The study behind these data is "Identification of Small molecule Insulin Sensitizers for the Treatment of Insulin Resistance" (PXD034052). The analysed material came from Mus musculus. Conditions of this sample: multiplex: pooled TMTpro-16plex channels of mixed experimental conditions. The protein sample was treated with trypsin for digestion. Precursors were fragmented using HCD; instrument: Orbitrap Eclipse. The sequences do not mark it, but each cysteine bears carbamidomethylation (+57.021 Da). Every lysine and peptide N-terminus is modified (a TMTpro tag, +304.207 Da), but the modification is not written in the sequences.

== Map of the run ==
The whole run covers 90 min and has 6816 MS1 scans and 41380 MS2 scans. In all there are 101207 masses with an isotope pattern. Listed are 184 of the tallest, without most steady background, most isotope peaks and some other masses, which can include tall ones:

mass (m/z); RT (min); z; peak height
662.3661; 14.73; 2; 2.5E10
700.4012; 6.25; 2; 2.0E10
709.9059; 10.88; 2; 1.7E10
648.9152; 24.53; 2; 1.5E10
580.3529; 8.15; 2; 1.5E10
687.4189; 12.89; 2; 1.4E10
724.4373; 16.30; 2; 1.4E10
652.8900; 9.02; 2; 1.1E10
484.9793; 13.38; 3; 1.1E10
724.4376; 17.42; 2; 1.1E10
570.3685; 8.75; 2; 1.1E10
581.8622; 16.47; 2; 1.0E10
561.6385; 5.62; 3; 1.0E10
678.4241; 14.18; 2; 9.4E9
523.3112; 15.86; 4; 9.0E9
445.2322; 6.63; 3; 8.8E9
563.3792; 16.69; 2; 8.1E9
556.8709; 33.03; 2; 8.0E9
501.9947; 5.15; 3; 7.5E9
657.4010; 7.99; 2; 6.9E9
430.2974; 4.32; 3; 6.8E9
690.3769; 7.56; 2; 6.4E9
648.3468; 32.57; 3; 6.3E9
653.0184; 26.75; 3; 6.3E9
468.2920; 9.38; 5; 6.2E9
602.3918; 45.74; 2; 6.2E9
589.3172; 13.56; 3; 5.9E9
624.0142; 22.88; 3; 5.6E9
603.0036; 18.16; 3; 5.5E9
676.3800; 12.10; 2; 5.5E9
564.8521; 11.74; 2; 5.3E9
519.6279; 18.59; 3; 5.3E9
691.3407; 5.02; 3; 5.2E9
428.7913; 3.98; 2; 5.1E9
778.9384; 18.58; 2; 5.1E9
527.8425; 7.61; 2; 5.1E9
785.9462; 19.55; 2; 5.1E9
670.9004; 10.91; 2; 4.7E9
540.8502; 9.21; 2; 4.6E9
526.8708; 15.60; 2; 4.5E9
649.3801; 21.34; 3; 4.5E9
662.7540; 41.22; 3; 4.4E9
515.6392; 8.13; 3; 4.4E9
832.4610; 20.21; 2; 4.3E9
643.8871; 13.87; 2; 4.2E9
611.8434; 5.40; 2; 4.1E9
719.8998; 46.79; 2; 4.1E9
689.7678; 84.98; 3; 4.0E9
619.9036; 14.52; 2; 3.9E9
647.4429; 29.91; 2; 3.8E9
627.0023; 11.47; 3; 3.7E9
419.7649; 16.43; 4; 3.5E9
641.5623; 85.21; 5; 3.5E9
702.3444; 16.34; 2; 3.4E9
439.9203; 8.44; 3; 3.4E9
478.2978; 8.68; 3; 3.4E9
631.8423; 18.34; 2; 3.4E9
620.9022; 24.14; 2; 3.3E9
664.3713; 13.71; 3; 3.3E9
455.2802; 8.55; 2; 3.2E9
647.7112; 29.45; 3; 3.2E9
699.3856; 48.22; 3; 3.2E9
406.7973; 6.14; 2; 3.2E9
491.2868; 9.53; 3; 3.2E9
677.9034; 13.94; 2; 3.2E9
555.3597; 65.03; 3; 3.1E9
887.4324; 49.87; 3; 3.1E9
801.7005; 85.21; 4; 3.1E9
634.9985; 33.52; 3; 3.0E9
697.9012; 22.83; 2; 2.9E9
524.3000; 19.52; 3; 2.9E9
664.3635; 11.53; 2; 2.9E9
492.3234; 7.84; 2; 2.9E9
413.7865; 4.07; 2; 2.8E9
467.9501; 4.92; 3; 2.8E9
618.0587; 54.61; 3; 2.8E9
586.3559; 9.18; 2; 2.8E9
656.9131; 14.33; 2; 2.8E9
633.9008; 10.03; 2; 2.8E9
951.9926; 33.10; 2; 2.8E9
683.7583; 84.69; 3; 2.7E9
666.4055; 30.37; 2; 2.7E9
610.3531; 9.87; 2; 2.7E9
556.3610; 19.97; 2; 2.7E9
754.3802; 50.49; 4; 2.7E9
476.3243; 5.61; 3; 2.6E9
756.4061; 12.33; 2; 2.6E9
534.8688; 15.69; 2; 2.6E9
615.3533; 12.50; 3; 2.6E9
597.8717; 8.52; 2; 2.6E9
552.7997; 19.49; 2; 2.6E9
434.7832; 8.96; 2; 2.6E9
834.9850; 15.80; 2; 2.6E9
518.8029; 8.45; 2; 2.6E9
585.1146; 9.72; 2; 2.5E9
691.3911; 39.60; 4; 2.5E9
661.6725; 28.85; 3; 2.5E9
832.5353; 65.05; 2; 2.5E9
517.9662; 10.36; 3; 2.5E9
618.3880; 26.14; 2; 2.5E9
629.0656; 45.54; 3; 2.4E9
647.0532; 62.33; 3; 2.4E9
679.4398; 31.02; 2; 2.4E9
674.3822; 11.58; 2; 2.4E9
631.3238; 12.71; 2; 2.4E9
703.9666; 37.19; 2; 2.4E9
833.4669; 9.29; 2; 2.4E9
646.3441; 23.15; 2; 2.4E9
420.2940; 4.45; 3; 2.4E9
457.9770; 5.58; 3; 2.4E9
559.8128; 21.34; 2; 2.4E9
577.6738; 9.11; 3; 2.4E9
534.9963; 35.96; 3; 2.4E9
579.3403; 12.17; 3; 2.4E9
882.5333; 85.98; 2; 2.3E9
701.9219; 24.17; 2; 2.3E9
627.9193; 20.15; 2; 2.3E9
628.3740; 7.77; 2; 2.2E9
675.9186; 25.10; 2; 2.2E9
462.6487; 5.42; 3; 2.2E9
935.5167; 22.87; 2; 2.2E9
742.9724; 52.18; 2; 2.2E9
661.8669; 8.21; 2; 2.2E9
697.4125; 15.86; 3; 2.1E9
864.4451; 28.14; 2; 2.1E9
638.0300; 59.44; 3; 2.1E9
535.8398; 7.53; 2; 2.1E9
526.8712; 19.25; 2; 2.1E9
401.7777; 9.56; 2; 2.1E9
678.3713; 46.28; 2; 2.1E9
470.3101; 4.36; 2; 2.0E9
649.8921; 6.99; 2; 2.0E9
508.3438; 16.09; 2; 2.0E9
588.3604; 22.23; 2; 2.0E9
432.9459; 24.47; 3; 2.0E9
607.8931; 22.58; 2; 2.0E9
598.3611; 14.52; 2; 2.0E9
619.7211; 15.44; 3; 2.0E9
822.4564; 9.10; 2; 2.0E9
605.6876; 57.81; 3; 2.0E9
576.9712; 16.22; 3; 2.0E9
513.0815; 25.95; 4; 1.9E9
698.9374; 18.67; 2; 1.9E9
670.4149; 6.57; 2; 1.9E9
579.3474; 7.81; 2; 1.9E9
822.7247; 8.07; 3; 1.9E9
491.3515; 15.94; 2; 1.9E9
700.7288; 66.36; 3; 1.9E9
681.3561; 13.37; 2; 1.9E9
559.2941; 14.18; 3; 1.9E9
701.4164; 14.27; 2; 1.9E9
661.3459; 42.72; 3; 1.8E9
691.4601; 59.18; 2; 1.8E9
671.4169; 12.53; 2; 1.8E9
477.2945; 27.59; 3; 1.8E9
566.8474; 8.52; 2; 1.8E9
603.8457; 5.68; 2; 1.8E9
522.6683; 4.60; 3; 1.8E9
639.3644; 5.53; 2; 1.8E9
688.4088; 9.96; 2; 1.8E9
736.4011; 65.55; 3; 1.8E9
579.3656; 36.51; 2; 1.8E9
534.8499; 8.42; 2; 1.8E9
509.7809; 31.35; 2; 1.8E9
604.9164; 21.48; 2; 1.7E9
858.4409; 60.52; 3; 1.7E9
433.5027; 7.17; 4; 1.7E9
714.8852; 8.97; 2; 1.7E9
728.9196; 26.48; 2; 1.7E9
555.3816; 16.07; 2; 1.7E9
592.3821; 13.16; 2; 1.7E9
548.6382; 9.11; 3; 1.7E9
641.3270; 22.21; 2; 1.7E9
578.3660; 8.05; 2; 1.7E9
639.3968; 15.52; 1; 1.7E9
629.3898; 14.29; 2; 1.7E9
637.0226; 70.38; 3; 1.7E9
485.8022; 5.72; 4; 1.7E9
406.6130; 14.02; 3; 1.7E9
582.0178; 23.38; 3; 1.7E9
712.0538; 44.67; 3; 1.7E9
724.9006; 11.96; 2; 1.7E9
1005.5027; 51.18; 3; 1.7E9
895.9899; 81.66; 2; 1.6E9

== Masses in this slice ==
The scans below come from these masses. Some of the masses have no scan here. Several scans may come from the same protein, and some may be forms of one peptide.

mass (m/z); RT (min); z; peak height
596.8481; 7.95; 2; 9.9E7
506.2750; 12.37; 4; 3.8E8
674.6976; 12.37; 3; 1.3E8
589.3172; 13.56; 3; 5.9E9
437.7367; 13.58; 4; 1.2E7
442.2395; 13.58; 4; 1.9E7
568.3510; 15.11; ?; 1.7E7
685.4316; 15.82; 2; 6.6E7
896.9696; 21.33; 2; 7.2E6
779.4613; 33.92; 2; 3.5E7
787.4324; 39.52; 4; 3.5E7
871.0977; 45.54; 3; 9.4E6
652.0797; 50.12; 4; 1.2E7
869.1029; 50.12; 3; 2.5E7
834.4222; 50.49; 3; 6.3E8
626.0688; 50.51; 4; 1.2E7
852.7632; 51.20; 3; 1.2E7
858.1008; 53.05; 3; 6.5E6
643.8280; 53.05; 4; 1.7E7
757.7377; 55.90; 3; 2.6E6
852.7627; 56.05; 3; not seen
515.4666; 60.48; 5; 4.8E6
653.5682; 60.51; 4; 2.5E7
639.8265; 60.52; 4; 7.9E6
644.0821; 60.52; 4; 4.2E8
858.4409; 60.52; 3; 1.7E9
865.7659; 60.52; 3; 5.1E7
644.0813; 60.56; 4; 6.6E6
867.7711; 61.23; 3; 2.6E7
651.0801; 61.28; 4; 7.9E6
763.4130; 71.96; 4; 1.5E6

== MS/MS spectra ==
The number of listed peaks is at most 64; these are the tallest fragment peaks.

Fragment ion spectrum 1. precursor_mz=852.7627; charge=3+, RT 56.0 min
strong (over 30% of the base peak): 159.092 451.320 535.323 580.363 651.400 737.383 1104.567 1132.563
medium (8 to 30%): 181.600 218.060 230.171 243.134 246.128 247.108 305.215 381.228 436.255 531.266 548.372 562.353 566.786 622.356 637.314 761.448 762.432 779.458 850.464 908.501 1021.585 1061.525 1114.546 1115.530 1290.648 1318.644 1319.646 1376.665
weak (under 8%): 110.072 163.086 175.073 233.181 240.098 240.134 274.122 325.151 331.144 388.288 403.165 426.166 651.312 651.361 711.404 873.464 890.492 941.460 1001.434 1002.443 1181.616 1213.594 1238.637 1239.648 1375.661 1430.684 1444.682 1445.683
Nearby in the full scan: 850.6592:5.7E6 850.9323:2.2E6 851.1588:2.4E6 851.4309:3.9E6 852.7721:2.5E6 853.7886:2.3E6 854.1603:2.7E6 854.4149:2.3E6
What each peak is: 159.092 imm W; 218.060 internal-GC; 243.134 internal-LE; 246.128 internal-CL-CO; 274.122 internal-CL; 305.215 tag ion; 325.151 internal-INN(-17.03); 331.144 internal-GCL; 381.228 y4-H2O++; 403.165 internal-CLE; 436.255 b1; 451.320 y1; 535.323 b2; 562.353 y2-H2O; 580.363 y2; 622.356 b3; 651.400 y3; 737.383 b4; 761.448 y4-H2O; 762.432 y4-NH3; 779.458 y4; 850.464 b5; 890.492 y5-H2O; 908.501 y5; 1021.585 y6; 1061.525 b7; 1104.567 a8; 1114.546 b8-H2O; 1115.530 b8-NH3; 1132.563 b8; 1181.616 y7; 1238.637 y8; 1239.648 y8 13C; 1290.648 a9; 1318.644 b9; 1319.646 b9 13C; 1375.661 b10; 1376.665 b10 13C
Best hit: MVSDINN(-17.03)AWGCLEQAEK
Est. probability: 35%
Other contenders: MVSDIN(-17.03)NAWGCLEQAEK (35%); anything else (30%)
These differ only in where the modification sits.
Source protein: Alpha-actinin-1 (Actn1, Q7TPR4), if the peptide is right

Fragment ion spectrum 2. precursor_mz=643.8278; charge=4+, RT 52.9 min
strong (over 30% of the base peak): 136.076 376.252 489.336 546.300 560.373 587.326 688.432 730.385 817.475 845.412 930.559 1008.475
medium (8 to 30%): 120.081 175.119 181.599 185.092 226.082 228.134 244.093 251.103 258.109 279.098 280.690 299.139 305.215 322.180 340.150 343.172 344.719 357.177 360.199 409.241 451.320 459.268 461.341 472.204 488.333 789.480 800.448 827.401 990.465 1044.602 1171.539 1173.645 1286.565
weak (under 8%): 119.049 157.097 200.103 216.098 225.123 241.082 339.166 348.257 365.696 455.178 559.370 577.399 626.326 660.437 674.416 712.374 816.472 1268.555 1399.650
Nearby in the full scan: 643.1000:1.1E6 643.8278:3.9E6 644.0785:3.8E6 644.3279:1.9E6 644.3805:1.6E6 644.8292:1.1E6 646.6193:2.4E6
What each peak is: 136.076 imm Y; 157.097 internal-SP-CO; 175.119 y1; 185.092 internal-SP; 200.103 internal-AQ; 216.098 internal-NE-CO; 226.082 internal-NE-H2O; 228.134 internal-LN; 244.093 internal-NE; 251.103 internal-DY-CO; 258.109 internal-QE; 279.098 internal-DY; 305.215 tag ion; 322.180 y6++; 339.166 internal-ELN-H2O; 343.172 y3-NH3; 348.257 a1; 357.177 internal-ELN; 360.199 y3; 365.696 y7++; 376.252 b1; 459.268 y4; 461.341 a2; 472.204 internal-NELD; 489.336 b2; 546.300 y5; 560.373 b3; 626.326 y6-NH3; 660.437 a4; 688.432 b4; 712.374 y7-H2O; 730.385 y7; 789.480 a5; 800.448 b5-NH3; 817.475 b5; 827.401 y8-H2O; 845.412 y8; 930.559 b6; 990.465 y9-H2O; 1008.475 y9; 1044.602 b7; 1171.539 y10; 1173.645 b8; 1268.555 y11-H2O; 1286.565 y11; 1399.650 y12
Best hit: AIAQELNELDYYDSPSVNAR
Est. probability: 99%
Source protein: Alpha-actinin-1 (Actn1, Q7TPR4)

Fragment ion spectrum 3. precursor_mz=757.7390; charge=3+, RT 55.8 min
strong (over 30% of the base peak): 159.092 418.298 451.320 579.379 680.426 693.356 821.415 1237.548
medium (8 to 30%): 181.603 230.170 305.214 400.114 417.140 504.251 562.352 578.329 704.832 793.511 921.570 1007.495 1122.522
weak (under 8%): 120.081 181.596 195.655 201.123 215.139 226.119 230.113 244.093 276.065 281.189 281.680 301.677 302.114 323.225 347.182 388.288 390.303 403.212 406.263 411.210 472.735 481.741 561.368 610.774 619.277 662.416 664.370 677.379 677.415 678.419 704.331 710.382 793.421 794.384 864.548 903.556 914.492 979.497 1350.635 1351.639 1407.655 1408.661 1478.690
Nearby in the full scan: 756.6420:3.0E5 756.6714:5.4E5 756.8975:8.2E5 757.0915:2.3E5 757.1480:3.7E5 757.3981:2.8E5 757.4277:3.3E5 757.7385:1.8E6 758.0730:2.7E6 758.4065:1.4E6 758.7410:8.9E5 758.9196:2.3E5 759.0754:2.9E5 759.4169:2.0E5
What each peak is: 159.092 imm W; 215.139 internal-LT; 230.113 internal-TQ; 244.093 internal-DQ; 276.065 internal-CD; 281.680 y2-NH3++; 302.114 internal-WD; 305.214 tag ion; 390.303 a1; 417.140 internal-WDN(+0.98); 418.298 b1; 451.320 y1; 561.368 y2-H2O; 562.352 y2-NH3; 578.329 b2; 579.379 y2; 662.416 y3-H2O; 680.426 y3; 693.356 b3; 793.421 a4; 793.511 y4; 821.415 b4; 864.548 y5; 903.556 y6-H2O; 921.570 y6; 979.497 a5; 1007.495 b5; 1122.522 b6; 1237.548 b7; 1350.635 b8; 1351.639 b8 13C; 1407.655 b9; 1408.661 b9 13C; 1478.690 b10
Best hit: ICDQWDN(+0.98)LGALTQK
Est. probability: 99%
Source protein: Alpha-actinin-1 (Actn1, Q7TPR4)

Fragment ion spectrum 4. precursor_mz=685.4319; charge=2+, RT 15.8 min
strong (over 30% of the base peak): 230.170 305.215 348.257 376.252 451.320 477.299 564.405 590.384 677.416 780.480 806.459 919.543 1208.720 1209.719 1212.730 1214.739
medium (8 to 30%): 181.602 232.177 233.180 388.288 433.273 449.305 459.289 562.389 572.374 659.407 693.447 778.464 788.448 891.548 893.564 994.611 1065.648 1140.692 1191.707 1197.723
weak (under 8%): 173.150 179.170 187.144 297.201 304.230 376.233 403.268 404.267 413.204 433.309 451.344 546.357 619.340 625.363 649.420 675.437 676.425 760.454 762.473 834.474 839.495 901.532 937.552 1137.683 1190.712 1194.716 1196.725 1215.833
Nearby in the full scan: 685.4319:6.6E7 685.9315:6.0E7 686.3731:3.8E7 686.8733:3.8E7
What each peak is: 305.215 tag ion; 348.257 a1; 376.252 b1; 433.309 y1-H2O; 449.305 a2; 451.320 y1; 459.289 b2-H2O; 477.299 b2; 562.389 a3; 564.405 y2; 572.374 b3-H2O; 590.384 b3; 649.420 a4; 659.407 b4-H2O; 675.437 y3-H2O; 676.425 precursor-H2O++; 677.416 b4; 693.447 y3; 762.473 y4-H2O; 778.464 a5; 780.480 y4; 788.448 b5-H2O; 806.459 b5; 891.548 a6; 893.564 y5; 901.532 b6-H2O; 919.543 b6; 994.611 y6
Best hit: ATLSEIK
Est. probability: 90%
Other contenders: ATISEIK (5%)
Leucine and isoleucine cannot be told apart here.
Source protein: Alpha-actinin-1 (Actn1, Q7TPR4) (or a close relative)

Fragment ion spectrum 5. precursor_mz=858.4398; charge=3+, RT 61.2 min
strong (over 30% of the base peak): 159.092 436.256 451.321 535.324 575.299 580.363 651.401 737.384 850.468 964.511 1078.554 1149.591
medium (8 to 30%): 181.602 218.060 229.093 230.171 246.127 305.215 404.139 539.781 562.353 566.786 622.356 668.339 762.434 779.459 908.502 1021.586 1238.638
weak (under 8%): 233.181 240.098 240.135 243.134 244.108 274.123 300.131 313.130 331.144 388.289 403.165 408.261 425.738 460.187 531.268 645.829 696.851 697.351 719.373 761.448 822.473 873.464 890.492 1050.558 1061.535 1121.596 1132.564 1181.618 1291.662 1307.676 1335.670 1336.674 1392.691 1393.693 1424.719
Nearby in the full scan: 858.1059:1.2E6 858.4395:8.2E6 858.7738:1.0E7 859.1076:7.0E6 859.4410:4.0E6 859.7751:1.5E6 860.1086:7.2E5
What each peak is: 159.092 imm W; 218.060 internal-GC; 229.093 internal-NN; 243.134 internal-LE; 244.108 internal-WG; 246.127 internal-CL-CO; 274.123 internal-CL; 300.131 internal-NNA; 305.215 tag ion; 331.144 internal-GCL; 403.165 internal-CLE; 404.139 internal-WGC; 408.261 a1; 436.256 b1; 451.321 y1; 460.187 internal-GCLE; 535.324 b2; 562.353 y2-H2O; 580.363 y2; 622.356 b3; 651.401 y3; 719.373 b4-H2O; 737.384 b4; 761.448 y4-H2O; 762.434 y4-NH3; 779.459 y4; 822.473 a5; 850.468 b5; 890.492 y5-H2O; 908.502 y5; 964.511 b6; 1021.586 y6; 1050.558 a7; 1061.535 b7-NH3; 1078.554 b7; 1121.596 a8; 1132.564 b8-NH3; 1149.591 b8; 1181.618 y7; 1238.638 y8; 1307.676 a9; 1335.670 b9; 1336.674 b9 13C; 1392.691 b10; 1393.693 b10 13C; 1424.719 y9
Best hit: MVSDINNAWGCLEQAEK
Est. probability: 99%
Source protein: Alpha-actinin-1 (Actn1, Q7TPR4)

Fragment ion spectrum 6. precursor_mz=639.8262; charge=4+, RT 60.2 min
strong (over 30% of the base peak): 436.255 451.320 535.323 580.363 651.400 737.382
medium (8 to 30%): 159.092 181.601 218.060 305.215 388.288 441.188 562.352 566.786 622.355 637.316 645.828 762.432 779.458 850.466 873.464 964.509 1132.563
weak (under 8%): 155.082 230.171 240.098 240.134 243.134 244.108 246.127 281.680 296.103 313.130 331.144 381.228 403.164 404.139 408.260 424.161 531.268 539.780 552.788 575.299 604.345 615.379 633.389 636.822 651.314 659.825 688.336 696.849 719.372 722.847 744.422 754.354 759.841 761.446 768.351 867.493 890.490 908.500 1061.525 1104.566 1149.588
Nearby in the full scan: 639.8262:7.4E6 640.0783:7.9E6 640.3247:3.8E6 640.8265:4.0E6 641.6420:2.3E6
Relative to scan 5, the neutral mass is about 17.02 Da lighter. Recurring here: scan 5's b4, b5, b6, y1, y2, y3, y4 and y5. Moved by the same mass: scan 5's b7 to 1061.525, b8 to 1132.563.
What each peak is: 159.092 imm W; 218.060 internal-GC; 243.134 internal-LE; 244.108 internal-WG; 281.680 y2-H2O++; 305.215 tag ion; 331.144 internal-GCL; 381.228 y4-H2O++; 403.164 internal-CLE; 404.139 internal-WGC; 408.260 a1; 436.255 b1; 451.320 y1; 535.323 b2; 562.352 y2-H2O; 580.363 y2; 604.345 b3-H2O; 622.355 b3; 633.389 y3-H2O; 651.400 y3; 719.372 b4-H2O; 737.382 b4; 761.446 y4-H2O; 762.432 y4-NH3; 779.458 y4; 850.466 b5; 890.490 y5-H2O; 908.500 y5; 964.509 b6; 1061.525 b7; 1104.566 a8; 1132.563 b8
Best hit: MVSDINN(-17.03)AWGCLEQAEK
Est. probability: 70%
Other contenders: anything else (30%)
Source protein: Alpha-actinin-1 (Actn1, Q7TPR4), if the peptide is right

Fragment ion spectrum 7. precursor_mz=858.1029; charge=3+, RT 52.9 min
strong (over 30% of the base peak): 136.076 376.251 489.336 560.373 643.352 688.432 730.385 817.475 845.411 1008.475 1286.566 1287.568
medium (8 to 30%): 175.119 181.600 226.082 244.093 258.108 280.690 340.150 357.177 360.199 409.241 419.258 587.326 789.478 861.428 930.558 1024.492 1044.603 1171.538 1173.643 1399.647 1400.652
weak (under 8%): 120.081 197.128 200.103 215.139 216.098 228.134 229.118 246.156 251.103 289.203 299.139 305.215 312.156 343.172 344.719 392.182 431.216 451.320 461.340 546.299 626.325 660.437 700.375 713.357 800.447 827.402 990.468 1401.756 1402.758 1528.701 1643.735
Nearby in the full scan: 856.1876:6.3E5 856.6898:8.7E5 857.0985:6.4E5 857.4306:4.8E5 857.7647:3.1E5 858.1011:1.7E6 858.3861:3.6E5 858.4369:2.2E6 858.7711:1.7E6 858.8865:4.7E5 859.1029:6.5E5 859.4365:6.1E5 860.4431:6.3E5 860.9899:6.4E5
The same neutral mass as scan 2, in a different charge state and at about the same time. Recurring here: scan 2's y3, y5, y7, y8, y9, y10, y11 and y12.
What each peak is: 136.076 imm Y; 175.119 y1; 200.103 internal-AQ; 216.098 internal-NE-CO; 226.082 internal-NE-H2O; 228.134 internal-LN; 229.118 internal-LD; 244.093 internal-NE; 246.156 y2; 258.108 internal-QE; 305.215 tag ion; 343.172 y3-NH3; 357.177 internal-ELN; 360.199 y3; 376.251 b1; 392.182 internal-LDY; 461.340 a2; 489.336 b2; 546.299 y5; 560.373 b3; 626.325 y6-NH3; 643.352 y6; 660.437 a4; 688.432 b4; 713.357 y7-NH3; 730.385 y7; 789.478 a5; 800.447 b5-NH3; 817.475 b5; 827.402 y8-H2O; 845.411 y8; 930.558 b6; 990.468 y9-H2O; 1008.475 y9; 1044.603 b7; 1171.538 y10; 1173.643 b8; 1286.566 y11; 1287.568 y11 13C; 1399.647 y12; 1400.652 y12 13C; 1401.756 b10; 1402.758 b10 13C; 1528.701 y13
Best hit: AIAQELNELDYYDSPSVNAR
Est. probability: 99%
Source protein: Alpha-actinin-1 (Actn1, Q7TPR4)

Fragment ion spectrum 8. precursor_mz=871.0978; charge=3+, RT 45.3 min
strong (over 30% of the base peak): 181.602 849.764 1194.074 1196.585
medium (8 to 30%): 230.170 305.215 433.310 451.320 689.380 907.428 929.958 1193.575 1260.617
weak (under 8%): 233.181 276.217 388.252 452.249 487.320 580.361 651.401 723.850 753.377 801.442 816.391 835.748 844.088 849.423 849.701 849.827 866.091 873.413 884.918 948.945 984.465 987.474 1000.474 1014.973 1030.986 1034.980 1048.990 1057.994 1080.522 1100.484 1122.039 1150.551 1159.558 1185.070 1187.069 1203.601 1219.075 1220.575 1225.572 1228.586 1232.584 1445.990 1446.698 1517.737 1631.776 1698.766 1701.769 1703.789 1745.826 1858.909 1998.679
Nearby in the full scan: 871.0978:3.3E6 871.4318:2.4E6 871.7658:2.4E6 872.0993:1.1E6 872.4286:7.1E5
Against scan 5, the neutral mass is about 37.97 Da heavier. Shared peaks include scan 5's y1, y2 and y3.
What each peak is: 305.215 tag ion; 433.310 y1-H2O; 451.320 y1; 452.249 b1; 487.320 b2-CH4SO; 580.361 y2; 651.401 y3; 689.380 b4-CH4SO; 723.850 y9++; 753.377 b4; 816.391 y11++; 849.764 precursor-CH4SO+++; 873.413 y12++; 929.958 y13++; 987.474 y14++; 1030.986 y15++; 1080.522 y16++; 1203.601 y7; 1260.617 y8; 1446.698 y9; 1517.737 y10; 1631.776 y11; 1745.826 y12; 1858.909 y13
Best hit: M(+15.99)VSDINNAWGCLEQAEK with a sodium ion in place of a proton (+21.982 Da); the site is not settled
Est. probability: 90%
Source protein: Alpha-actinin-1 (Actn1, Q7TPR4)

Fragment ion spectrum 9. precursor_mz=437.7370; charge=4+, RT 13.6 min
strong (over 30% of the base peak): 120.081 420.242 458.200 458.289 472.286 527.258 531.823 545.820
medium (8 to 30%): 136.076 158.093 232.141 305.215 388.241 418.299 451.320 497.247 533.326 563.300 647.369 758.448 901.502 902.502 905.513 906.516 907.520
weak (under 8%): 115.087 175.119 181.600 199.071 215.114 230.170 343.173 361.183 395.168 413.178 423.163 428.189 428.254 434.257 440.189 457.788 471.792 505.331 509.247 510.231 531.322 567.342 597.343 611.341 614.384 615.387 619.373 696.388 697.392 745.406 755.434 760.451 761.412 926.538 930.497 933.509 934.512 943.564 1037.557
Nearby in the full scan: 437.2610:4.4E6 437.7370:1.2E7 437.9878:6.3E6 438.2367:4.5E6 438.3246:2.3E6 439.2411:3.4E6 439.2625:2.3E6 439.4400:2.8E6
What each peak is: 120.081 imm F; 158.093 y1-NH3; 175.119 y1; 199.071 internal-S(-18.01)E; 215.114 y2-NH3; 232.141 y2; 305.215 tag ion; 343.173 y3-H2O; 361.183 y3; 388.241 b4++; 413.178 y4-NH3; 418.299 b1; 428.254 b5-NH3++; 472.286 b6++; 505.331 b2; 509.247 y5-H2O; 510.231 y5-NH3; 527.258 y5; 545.820 b7++; 611.341 b8++; 619.373 b3; 758.448 b4-NH3; 926.538 b6-NH3; 943.564 b6
Best hit: LSNRPAFMPS(-18.01)EGR
Est. probability: 85%
Other contenders: anything else (15%)
Source protein: Alpha-actinin-1 (Actn1, Q7TPR4) (or a close relative)

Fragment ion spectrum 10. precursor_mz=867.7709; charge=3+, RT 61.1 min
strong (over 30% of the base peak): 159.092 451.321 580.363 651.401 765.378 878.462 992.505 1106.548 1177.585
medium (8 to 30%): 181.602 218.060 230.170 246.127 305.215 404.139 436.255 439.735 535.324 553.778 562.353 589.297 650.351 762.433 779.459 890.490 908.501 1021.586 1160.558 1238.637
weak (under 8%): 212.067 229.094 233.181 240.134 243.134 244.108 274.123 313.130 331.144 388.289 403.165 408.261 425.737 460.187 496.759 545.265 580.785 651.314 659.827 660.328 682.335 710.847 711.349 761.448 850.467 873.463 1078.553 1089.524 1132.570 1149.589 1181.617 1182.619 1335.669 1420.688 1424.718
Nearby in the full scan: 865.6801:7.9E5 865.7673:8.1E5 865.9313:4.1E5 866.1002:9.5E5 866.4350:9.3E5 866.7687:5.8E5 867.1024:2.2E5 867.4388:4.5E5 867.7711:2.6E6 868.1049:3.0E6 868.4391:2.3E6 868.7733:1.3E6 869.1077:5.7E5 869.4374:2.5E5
Against scan 5, the neutral mass is about 27.99 Da heavier. Recurring here: that scan's y2, y3, y4, y5, y6, y7, y8 and y9. Shifted by that mass: scan 5's b3 to 650.351, b4 to 765.378, b5 to 878.462, b6 to 992.505, b7 to 1106.548.
What each peak is: 159.092 imm W; 218.060 internal-GC; 229.094 internal-NN; 243.134 internal-LE; 244.108 internal-WG; 246.127 internal-CL-CO; 274.123 internal-CL; 305.215 tag ion; 331.144 internal-GCL; 403.165 internal-CLE; 404.139 internal-WGC; 408.261 a1; 436.255 b1; 451.321 y1; 460.187 internal-GCLE; 535.324 b2; 562.353 y2-H2O; 580.363 y2; 650.351 b3; 651.401 y3; 761.448 y4-H2O; 762.433 y4-NH3; 765.378 b4; 779.459 y4; 850.467 a5; 878.462 b5; 890.490 y5-H2O; 908.501 y5; 992.505 b6; 1021.586 y6; 1078.553 a7; 1089.524 b7-NH3; 1106.548 b7; 1149.589 a8; 1160.558 b8-NH3; 1177.585 b8; 1181.617 y7; 1182.619 y7 13C; 1238.637 y8; 1420.688 b10; 1424.718 y9
Best hit: MVS(+27.99)DINNAWGCLEQAEK
Est. probability: 90%
Source protein: Alpha-actinin-1 (Actn1, Q7TPR4)

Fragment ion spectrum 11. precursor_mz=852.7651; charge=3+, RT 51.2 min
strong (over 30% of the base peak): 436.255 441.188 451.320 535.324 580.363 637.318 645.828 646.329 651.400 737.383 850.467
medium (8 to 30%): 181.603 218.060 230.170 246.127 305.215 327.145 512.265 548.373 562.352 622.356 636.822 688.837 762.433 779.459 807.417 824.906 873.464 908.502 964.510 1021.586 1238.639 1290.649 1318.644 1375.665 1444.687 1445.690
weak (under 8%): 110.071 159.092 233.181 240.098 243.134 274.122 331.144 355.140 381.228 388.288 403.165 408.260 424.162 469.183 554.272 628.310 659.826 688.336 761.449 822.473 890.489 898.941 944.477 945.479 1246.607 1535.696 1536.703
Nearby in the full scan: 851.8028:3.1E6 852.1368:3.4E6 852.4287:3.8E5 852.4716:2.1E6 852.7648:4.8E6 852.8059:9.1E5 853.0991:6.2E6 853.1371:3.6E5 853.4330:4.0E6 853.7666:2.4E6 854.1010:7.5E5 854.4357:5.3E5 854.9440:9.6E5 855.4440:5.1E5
Against scan 5, the neutral mass is about 17.02 Da lighter. Shared peaks include scan 5's b6, y1, y2, y3, y4, y5, y6 and y8. Shifted by that mass: scan 5's b9 to 1318.644, b10 to 1375.665.
What each peak is: 159.092 imm W; 218.060 internal-GC; 243.134 internal-LE; 246.127 internal-CL-CO; 274.122 internal-CL; 305.215 tag ion; 331.144 internal-GCL; 355.140 internal-N(-17.03)AW; 381.228 y4-H2O++; 403.165 internal-CLE; 408.260 a1; 436.255 b1; 451.320 y1; 469.183 internal-NN(-17.03)AW; 535.324 b2; 562.352 y2-H2O; 580.363 y2; 622.356 b3; 651.400 y3; 737.383 b4; 761.449 y4-H2O; 762.433 y4-NH3; 779.459 y4; 822.473 a5; 850.467 b5; 890.489 y5-H2O; 908.502 y5; 964.510 b6; 1021.586 y6; 1238.639 y8; 1290.649 a9; 1318.644 b9; 1375.665 b10; 1535.696 b11; 1536.703 b11 13C
Best hit: MVSDINN(-17.03)AWGCLEQAEK
Est. probability: 70%
Other contenders: anything else (30%)
Source protein: Alpha-actinin-1 (Actn1, Q7TPR4), if the peptide is right

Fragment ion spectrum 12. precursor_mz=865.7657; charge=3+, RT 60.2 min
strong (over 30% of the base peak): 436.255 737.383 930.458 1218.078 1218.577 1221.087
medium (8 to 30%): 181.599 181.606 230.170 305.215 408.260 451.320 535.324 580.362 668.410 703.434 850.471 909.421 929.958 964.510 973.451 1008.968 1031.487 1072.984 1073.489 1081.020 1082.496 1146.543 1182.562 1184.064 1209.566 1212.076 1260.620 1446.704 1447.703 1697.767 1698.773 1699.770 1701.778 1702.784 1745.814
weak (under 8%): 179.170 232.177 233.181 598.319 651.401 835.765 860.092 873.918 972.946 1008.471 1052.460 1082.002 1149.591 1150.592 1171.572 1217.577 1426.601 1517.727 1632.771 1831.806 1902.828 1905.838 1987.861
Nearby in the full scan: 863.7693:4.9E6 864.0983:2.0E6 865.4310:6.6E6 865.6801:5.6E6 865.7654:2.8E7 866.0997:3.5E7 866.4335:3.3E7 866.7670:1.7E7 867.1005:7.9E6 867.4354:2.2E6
Compared with scan 8, this peptide measures about 16.00 Da lighter. Recurring here: scan 8's y1, y2, y3, y8, y9, y10, y12 and y13++. Moved by the same mass: scan 8's b1 to 436.255, b4 to 737.383.
What each peak is: 305.215 tag ion; 408.260 a1; 436.255 b1; 451.320 y1; 535.324 b2; 580.362 y2; 651.401 y3; 737.383 b4; 850.471 b5; 860.092 precursor-NH3+++; 929.958 y13++; 930.458 y13++ 13C; 964.510 b6; 1149.591 b8; 1150.592 b8 13C; 1260.620 y8; 1446.704 y9; 1447.703 y9 13C; 1517.727 y10; 1745.814 y12
Best hit: MVSDINNAWGCLEQAEK and a sodium ion in place of a proton (+21.982 Da), position not fixed by the fragments
Est. probability: 90%
Source protein: Alpha-actinin-1 (Actn1, Q7TPR4)

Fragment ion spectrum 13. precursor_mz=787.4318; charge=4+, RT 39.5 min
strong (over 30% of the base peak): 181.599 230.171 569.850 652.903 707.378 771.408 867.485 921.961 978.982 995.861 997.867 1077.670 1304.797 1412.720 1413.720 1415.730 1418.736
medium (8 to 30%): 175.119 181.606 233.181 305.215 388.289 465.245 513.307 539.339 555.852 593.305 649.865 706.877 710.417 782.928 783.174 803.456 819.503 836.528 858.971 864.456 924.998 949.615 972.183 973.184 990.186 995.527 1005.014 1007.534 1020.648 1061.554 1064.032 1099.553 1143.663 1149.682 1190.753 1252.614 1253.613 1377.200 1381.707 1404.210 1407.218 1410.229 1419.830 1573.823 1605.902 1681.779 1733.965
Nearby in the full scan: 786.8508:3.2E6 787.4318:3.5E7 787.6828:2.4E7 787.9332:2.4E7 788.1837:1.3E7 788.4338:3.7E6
What each peak is: 175.119 y1; 305.215 tag ion; 465.245 b1; 513.307 b3++; 539.339 y7++; 569.850 b4++; 593.305 b2; 649.865 b5++; 652.903 y9++; 707.378 b6++; 710.417 y10++; 771.408 b7++; 782.928 precursor-H2O++++; 783.174 precursor-NH3++++; 803.456 y11++; 819.503 y4-NH3; 836.528 y4; 858.971 y12-NH3++; 867.485 y12++; 921.961 b9++; 924.998 y13++; 949.615 y5; 978.982 b10++; 1005.014 y14++; 1020.648 y6; 1061.554 y15++; 1064.032 b12++; 1077.670 y7; 1099.553 b13++; 1190.753 y8; 1304.797 y9; 1419.830 y10; 1605.902 y11; 1733.965 y12
Best hit: CQKICDQWDNLGALTQKR
Est. probability: 99%
Source protein: Alpha-actinin-1 (Actn1, Q7TPR4)

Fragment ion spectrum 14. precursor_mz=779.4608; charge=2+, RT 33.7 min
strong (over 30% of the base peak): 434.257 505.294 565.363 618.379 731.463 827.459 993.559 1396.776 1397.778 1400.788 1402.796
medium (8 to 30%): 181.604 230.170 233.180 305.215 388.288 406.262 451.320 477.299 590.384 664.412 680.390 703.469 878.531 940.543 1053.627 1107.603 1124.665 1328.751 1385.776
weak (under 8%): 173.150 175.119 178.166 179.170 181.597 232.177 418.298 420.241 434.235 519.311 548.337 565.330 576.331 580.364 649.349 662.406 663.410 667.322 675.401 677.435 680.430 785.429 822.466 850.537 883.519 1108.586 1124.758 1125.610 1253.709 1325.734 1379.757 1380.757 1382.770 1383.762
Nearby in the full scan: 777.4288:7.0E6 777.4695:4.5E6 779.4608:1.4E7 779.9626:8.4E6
What each peak is: 305.215 tag ion; 406.262 a1; 434.257 b1; 451.320 y1; 477.299 a2; 505.294 b2; 548.337 y2-NH3; 565.363 y2; 590.384 a3; 618.379 b3; 680.390 y3; 703.469 a4; 731.463 b4; 827.459 y4; 850.537 a5; 878.531 b5; 940.543 y5; 993.559 b6; 1053.627 y6; 1107.603 b7; 1124.665 y7
Best hit: EALIFDNK
Est. probability: 99%
Source protein: Alpha-actinin-1 (Actn1, Q7TPR4) (or a close relative)

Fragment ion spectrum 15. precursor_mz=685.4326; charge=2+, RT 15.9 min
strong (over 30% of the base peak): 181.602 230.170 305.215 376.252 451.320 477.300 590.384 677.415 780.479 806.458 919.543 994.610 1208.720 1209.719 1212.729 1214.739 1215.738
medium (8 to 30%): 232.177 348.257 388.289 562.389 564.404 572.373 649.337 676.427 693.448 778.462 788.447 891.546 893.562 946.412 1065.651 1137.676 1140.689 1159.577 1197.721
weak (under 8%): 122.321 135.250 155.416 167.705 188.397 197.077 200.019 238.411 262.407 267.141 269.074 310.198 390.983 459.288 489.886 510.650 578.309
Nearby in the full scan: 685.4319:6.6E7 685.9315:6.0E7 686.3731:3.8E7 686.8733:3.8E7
The same precursor as scan 4 and at about the same time. Shared peaks include that scan's b5, b6, y1, y2, y3, y4, y5 and y6.
What each peak is: 305.215 tag ion; 348.257 a1; 376.252 b1; 451.320 y1; 459.288 b2-H2O; 477.300 b2; 562.389 a3; 564.404 y2; 572.373 b3-H2O; 590.384 b3; 676.427 precursor-H2O++; 677.415 b4; 693.448 y3; 778.462 a5; 780.479 y4; 788.447 b5-H2O; 806.458 b5; 891.546 a6; 893.562 y5; 919.543 b6; 994.610 y6
Best hit: ATLSEIK
Est. probability: 90%
Other contenders: ATISEIK (5%)
Leucine and isoleucine cannot be told apart here.
Source protein: Alpha-actinin-1 (Actn1, Q7TPR4) (or a close relative)

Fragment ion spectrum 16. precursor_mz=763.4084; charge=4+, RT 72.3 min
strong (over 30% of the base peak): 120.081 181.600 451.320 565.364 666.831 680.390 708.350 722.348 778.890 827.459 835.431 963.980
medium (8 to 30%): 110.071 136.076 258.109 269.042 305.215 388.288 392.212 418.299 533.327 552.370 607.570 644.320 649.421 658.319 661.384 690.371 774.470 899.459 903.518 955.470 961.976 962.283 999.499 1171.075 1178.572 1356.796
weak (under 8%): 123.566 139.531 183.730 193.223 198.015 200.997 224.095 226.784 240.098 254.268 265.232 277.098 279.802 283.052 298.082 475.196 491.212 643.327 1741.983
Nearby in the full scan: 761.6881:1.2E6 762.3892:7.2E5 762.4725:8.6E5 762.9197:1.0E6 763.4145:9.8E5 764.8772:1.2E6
Compared with scan 14, the neutral mass is about 1492.70 Da heavier. The peaks in common include scan 14's y1, y2, y3 and y4.
What each peak is: 110.071 imm H; 120.081 imm F; 240.098 internal-QE-H2O; 258.109 internal-QE; 305.215 tag ion; 418.299 b1; 451.320 y1; 533.327 b2; 565.364 y2; 658.319 b8++; 661.384 b3; 680.390 y3; 722.348 b9++; 774.470 b4; 778.890 b10++; 827.459 y4; 835.431 b11++; 899.459 b12++; 903.518 b5; 955.470 b13-NH3++; 963.980 b13++; 999.499 b14++; 1178.572 b7
Best hit: IDQLECDHQLIQEALIFDNK
Est. probability: 99%
Source protein: Alpha-actinin-1 (Actn1, Q7TPR4)

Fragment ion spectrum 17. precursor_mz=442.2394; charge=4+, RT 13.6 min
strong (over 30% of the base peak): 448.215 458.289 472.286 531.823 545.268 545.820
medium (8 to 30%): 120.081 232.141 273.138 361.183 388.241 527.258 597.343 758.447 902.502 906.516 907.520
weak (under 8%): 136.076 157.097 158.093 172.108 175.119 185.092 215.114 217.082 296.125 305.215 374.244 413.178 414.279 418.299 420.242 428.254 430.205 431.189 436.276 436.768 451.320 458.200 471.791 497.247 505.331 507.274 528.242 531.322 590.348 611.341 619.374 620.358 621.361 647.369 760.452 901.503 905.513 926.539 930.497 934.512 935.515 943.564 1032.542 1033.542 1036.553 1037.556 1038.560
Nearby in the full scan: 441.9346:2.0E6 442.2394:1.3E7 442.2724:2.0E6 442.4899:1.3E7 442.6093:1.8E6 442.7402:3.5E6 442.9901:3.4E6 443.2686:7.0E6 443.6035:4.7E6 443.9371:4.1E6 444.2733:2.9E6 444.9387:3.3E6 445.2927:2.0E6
Against scan 9, the neutral mass is about 18.01 Da heavier. Shared peaks include scan 9's b4++, b6, b6++, b7++, b8++, y1, y2 and y3. Moved by the same mass: that scan's y5 to 545.268.
What each peak is: 120.081 imm F; 157.097 internal-PS-CO; 158.093 y1-NH3; 175.119 y1; 185.092 internal-PS; 215.114 y2-NH3; 217.082 internal-SE; 232.141 y2; 273.138 y5++; 305.215 tag ion; 361.183 y3; 388.241 b4++; 418.299 b1; 428.254 b5-NH3++; 430.205 y4-H2O; 431.189 y4-NH3; 436.768 b5++; 448.215 y4; 472.286 b6++; 505.331 b2; 527.258 y5-H2O; 528.242 y5-NH3; 545.268 y5; 545.820 b7++; 611.341 b8++; 619.374 b3; 758.447 b4-NH3; 926.539 b6-NH3; 943.564 b6
Best hit: LSNRPAFMPSEGR
Est. probability: 99%
Source protein: Alpha-actinin-1 (Actn1, Q7TPR4) (or a close relative)

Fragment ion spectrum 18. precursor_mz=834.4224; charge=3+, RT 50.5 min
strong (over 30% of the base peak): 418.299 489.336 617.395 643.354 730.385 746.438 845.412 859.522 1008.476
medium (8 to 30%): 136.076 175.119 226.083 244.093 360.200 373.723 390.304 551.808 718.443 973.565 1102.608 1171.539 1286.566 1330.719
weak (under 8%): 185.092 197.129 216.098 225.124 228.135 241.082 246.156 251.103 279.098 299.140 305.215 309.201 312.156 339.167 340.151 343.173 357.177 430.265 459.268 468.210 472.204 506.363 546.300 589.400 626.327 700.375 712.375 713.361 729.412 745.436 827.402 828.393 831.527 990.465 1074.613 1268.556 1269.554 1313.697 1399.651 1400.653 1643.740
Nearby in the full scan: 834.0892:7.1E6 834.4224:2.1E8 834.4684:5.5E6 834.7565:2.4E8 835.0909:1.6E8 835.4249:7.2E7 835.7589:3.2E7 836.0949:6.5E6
Compared with scan 2, this peptide measures about 71.04 Da lighter. Recurring here: scan 2's y4, y5, y7, y8, y9, y10, y11 and y12. Shifted by that mass: scan 2's b2 to 418.299 (b1 here), b3 to 489.336 (b2 here), b4 to 617.395 (b3 here), b5 to 746.438 (b4 here), b6 to 859.522 (b5 here).
What each peak is: 136.076 imm Y; 175.119 y1; 185.092 internal-SP; 216.098 internal-NE-CO; 226.083 internal-NE-H2O; 228.135 internal-LN; 244.093 internal-NE; 246.156 y2; 251.103 internal-DY-CO; 279.098 internal-DY; 305.215 tag ion; 339.167 internal-ELN-H2O; 343.173 y3-NH3; 357.177 internal-ELN; 360.200 y3; 390.304 a1; 418.299 b1; 459.268 y4; 472.204 internal-NELD; 489.336 b2; 546.300 y5; 589.400 a3; 617.395 b3; 626.327 y6-NH3; 643.354 y6; 712.375 y7-H2O; 713.361 y7-NH3; 718.443 a4; 729.412 b4-NH3; 730.385 y7; 746.438 b4; 827.402 y8-H2O; 828.393 y8-NH3; 831.527 a5; 845.412 y8; 859.522 b5; 973.565 b6; 990.465 y9-H2O; 1008.476 y9; 1074.613 a7; 1102.608 b7; 1171.539 y10; 1268.556 y11-H2O; 1269.554 y11-H2O 13C; 1286.566 y11; 1313.697 b9-NH3; 1330.719 b9; 1399.651 y12; 1400.653 y12 13C
Best hit: IAQELNELDYYDSPSVNAR
Est. probability: 99%
Source protein: Alpha-actinin-1 (Actn1, Q7TPR4)

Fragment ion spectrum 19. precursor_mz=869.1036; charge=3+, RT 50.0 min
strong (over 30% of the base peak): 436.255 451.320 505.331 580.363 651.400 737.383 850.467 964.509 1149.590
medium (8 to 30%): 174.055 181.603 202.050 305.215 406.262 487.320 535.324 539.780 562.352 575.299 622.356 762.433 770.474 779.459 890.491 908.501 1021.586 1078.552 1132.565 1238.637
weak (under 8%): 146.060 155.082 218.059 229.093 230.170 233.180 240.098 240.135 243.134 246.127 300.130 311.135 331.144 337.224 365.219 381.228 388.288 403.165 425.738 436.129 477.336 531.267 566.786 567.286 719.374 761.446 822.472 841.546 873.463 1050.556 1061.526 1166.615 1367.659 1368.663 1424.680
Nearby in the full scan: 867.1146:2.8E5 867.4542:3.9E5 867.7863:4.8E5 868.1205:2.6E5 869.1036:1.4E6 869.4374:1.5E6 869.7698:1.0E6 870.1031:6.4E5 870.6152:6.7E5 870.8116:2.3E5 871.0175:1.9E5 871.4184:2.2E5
Against scan 5, this peptide measures about 31.99 Da heavier. Recurring here: that scan's b8, y1, y2, y3, y4, y5, y6 and y8. Shifted by that mass: scan 5's b9 to 1367.659, b10 to 1424.680.
What each peak is: 218.059 internal-GC; 229.093 internal-NN; 243.134 internal-LE; 300.130 internal-NNA; 305.215 tag ion; 331.144 internal-GCL; 381.228 y4-H2O++; 403.165 internal-CLE; 436.129 internal-W(+31.99)GC; 436.255 b1; 451.320 y1; 535.324 b2; 562.352 y2-H2O; 580.363 y2; 622.356 b3; 651.400 y3; 719.374 b4-H2O; 737.383 b4; 761.446 y4-H2O; 762.433 y4-NH3; 779.459 y4; 822.472 a5; 850.467 b5; 890.491 y5-H2O; 908.501 y5; 964.509 b6; 1021.586 y6; 1050.556 a7; 1061.526 b7-NH3; 1078.552 b7; 1132.565 b8-NH3; 1149.590 b8; 1238.637 y8; 1367.659 b9; 1368.663 b9 13C; 1424.680 b10
Best hit: MVSDINNAW(+31.99)GCLEQAEK
Est. probability: 90%
Source protein: Alpha-actinin-1 (Actn1, Q7TPR4)

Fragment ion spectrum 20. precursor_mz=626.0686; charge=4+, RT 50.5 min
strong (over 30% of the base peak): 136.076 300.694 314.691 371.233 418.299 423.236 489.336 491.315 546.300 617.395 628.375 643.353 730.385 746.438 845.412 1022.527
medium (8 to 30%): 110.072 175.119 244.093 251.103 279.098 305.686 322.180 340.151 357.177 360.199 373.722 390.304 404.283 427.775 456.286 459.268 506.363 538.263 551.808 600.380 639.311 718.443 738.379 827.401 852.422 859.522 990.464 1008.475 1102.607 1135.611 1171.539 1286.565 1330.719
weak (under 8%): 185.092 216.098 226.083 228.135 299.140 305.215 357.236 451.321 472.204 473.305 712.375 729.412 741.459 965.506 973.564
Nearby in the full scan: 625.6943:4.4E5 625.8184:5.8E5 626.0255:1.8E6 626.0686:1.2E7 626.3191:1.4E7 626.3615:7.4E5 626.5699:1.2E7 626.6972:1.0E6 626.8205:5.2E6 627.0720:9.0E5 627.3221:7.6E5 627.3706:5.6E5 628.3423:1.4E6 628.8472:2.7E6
The same neutral mass as scan 18, in a different charge state and at about the same time. Shared peaks include scan 18's y4, y5, y6, y7, y8, y9, y10 and y11.
What each peak is: 136.076 imm Y; 175.119 y1; 185.092 internal-SP; 216.098 internal-NE-CO; 226.083 internal-NE-H2O; 228.135 internal-LN; 244.093 internal-NE; 251.103 internal-DY-CO; 279.098 internal-DY; 305.215 tag ion; 322.180 y6++; 357.177 internal-ELN; 360.199 y3; 390.304 a1; 418.299 b1; 459.268 y4; 472.204 internal-NELD; 489.336 b2; 546.300 y5; 617.395 b3; 643.353 y6; 712.375 y7-H2O; 718.443 a4; 729.412 b4-NH3; 730.385 y7; 746.438 b4; 827.401 y8-H2O; 845.412 y8; 859.522 b5; 973.564 b6; 990.464 y9-H2O; 1008.475 y9; 1102.607 b7; 1171.539 y10; 1286.565 y11; 1330.719 b9
Best hit: IAQELNELDYYDSPSVNAR
Est. probability: 99%
Source protein: Alpha-actinin-1 (Actn1, Q7TPR4)

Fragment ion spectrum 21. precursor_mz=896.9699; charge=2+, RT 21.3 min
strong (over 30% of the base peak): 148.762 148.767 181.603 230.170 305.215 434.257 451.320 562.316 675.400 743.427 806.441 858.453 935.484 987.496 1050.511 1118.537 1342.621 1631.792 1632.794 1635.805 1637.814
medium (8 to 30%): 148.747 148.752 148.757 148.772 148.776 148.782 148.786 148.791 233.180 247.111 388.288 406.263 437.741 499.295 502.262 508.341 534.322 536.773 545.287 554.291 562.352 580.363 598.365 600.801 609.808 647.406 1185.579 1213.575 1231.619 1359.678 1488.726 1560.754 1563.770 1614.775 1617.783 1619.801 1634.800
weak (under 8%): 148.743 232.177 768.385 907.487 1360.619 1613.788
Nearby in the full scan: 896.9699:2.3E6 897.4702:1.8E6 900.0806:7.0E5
What each peak is: 305.215 tag ion; 406.263 a1; 434.257 b1; 451.320 y1; 534.322 a2; 545.287 b2-NH3; 562.316 b2; 562.352 y2-H2O; 580.363 y2; 647.406 a3; 675.400 b3; 743.427 y3; 806.441 b4; 858.453 y4; 907.487 a5; 935.484 b5; 987.496 y5; 1050.511 b6; 1118.537 y6; 1185.579 a7; 1213.575 b7; 1231.619 y7; 1342.621 b8; 1359.678 y8
Best hit: EQLMEDYEK
Est. probability: 99%
Source protein: Alpha-actinin-1 (Actn1, Q7TPR4)

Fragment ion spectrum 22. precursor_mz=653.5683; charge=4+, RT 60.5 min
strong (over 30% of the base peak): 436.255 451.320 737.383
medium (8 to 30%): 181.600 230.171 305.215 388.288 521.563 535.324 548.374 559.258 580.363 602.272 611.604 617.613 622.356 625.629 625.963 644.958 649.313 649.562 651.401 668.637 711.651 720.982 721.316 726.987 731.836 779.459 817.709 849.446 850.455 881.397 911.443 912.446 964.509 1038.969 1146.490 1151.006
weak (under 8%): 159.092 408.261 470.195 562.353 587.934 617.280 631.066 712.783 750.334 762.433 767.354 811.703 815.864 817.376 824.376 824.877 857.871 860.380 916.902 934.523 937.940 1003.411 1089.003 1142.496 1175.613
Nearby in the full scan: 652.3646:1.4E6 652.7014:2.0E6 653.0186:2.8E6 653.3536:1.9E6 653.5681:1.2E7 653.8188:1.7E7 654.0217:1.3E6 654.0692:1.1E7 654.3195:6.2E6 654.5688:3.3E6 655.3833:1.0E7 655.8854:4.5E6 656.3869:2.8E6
Relative to scan 5, the neutral mass is about 37.95 Da heavier. The peaks in common include scan 5's b2, b3, b4, b6, y1, y2, y3 and y4.
What each peak is: 159.092 imm W; 305.215 tag ion; 408.261 a1; 436.255 b1; 451.320 y1; 535.324 b2; 562.353 y2-H2O; 580.363 y2; 622.356 b3; 649.313 precursor-NH3++++; 649.562 precursor-NH3++++ 13C; 651.401 y3; 731.836 y9++; 737.383 b4; 762.433 y4-NH3; 767.354 y10++; 779.459 y4; 815.864 y11-NH3++; 824.376 y11++; 824.877 y11++ 13C; 881.397 y12++; 937.940 y13++; 964.509 b6; 1038.969 y15++
Best hit: MVSDINNAWGCLEQAEK plus a calcium ion in place of two protons (+37.947 Da), site not determined
Est. probability: 90%
Source protein: Alpha-actinin-1 (Actn1, Q7TPR4)

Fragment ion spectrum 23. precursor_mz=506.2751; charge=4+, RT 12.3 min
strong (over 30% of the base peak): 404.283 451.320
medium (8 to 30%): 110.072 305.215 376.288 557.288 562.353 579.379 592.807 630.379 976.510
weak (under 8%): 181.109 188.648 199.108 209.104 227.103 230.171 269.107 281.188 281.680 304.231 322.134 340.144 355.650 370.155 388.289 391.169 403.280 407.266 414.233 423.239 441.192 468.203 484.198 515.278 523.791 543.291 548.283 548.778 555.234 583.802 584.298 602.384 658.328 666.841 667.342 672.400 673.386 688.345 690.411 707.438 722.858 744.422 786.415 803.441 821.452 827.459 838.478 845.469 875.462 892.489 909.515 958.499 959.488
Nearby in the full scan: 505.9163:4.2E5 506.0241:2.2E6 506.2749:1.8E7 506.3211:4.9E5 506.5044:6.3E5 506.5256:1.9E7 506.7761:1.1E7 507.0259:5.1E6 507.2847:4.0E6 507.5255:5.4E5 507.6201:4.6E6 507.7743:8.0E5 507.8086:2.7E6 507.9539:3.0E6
What each peak is: 110.072 imm H; 181.109 internal-HA-CO; 199.108 internal-PE-CO; 209.104 internal-HA; 227.103 internal-PE; 269.107 internal-MH; 281.680 y2-NH3++; 305.215 tag ion; 340.144 internal-MHA; 370.155 internal-TMH; 376.288 a1; 404.283 b1; 441.192 internal-TMHA; 451.320 y1; 468.203 internal-HAMQ; 484.198 internal-NTMH; 515.278 y6-NH3++; 523.791 y6++; 548.283 b7-H2O++; 548.778 b7-NH3++; 557.288 b7++; 562.353 y2-NH3; 579.379 y2; 583.802 b8-H2O++; 584.298 b8-NH3++; 592.807 b8++; 602.384 a3; 630.379 b3; 658.328 b9++; 688.345 y9-NH3++; 690.411 y3-NH3; 707.438 y3; 744.422 b4; 821.452 y4-NH3; 827.459 b5-H2O; 838.478 y4; 845.469 b5; 892.489 y5-NH3; 909.515 y5; 958.499 b6-H2O; 959.488 b6-NH3; 976.510 b6
Best hit: VPENTMHAMQQK
Est. probability: 99%
Source protein: Alpha-actinin-1 (Actn1, Q7TPR4)

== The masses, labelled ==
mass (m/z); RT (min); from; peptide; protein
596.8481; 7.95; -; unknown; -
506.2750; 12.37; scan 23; VPENTMHAMQQK; Actn1
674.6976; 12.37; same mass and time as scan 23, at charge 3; VPENTMHAMQQK; Actn1
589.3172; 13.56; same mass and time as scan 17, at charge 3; LSNRPAFMPSEGR; Actn1 (or a close relative)
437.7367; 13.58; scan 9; LSNRPAFMPS(-18.01)EGR; Actn1 (or a close relative)
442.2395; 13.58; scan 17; LSNRPAFMPSEGR; Actn1 (or a close relative)
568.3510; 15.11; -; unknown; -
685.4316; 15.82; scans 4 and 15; ATLSEIK; Actn1 (or a close relative)
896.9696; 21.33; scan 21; EQLMEDYEK; Actn1
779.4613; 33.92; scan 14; EALIFDNK; Actn1 (or a close relative)
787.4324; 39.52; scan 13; CQKICDQWDNLGALTQKR; Actn1
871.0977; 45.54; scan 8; M(+15.99)VSDINNAWGCLEQAEK, carrying a sodium ion in place of a proton (+21.982 Da) at an undetermined site; Actn1
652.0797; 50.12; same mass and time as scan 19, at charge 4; MVSDINNAW(+31.99)GCLEQAEK; Actn1
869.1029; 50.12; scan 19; MVSDINNAW(+31.99)GCLEQAEK; Actn1
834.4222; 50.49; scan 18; IAQELNELDYYDSPSVNAR; Actn1
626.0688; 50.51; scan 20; IAQELNELDYYDSPSVNAR; Actn1
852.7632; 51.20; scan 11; MVSDINN(-17.03)AWGCLEQAEK (uncertain); Actn1, if the peptide is right
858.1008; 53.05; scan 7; AIAQELNELDYYDSPSVNAR; Actn1
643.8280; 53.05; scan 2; AIAQELNELDYYDSPSVNAR; Actn1
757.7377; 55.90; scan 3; ICDQWDN(+0.98)LGALTQK; Actn1
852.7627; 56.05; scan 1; MVSDINN(-17.03)AWGCLEQAEK (only a guess); Actn1, if the peptide is right
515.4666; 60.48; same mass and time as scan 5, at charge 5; MVSDINNAWGCLEQAEK; Actn1
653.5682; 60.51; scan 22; MVSDINNAWGCLEQAEK and a calcium ion in place of two protons (+37.947 Da), position not fixed by the fragments; Actn1
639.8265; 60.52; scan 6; MVSDINN(-17.03)AWGCLEQAEK (uncertain); Actn1, if the peptide is right
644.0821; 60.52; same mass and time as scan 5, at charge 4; MVSDINNAWGCLEQAEK; Actn1
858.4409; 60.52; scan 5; MVSDINNAWGCLEQAEK; Actn1
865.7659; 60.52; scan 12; MVSDINNAWGCLEQAEK plus a sodium ion in place of a proton (+21.982 Da), site not determined; Actn1
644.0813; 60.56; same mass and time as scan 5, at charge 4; MVSDINNAWGCLEQAEK; Actn1
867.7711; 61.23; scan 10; MVS(+27.99)DINNAWGCLEQAEK; Actn1
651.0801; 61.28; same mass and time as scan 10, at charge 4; MVS(+27.99)DINNAWGCLEQAEK; Actn1
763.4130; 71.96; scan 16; IDQLECDHQLIQEALIFDNK; Actn1

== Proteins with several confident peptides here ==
- Scans 2, 3, 4, 5, 7, 8, 9, 10, 12, 13, 14, 15, 16, 17, 18, 19, 20, 21, 22 and 23: 11 peptides of Alpha-actinin-1 (Actn1, Q7TPR4). These scans cover residues 273-281, 301-312, 347-376, 425-431, 456-493 and 685-704 of its 892 residues. 3 of the peptides could also come from a close relative. Scans 1, 6 and 11 may belong here too.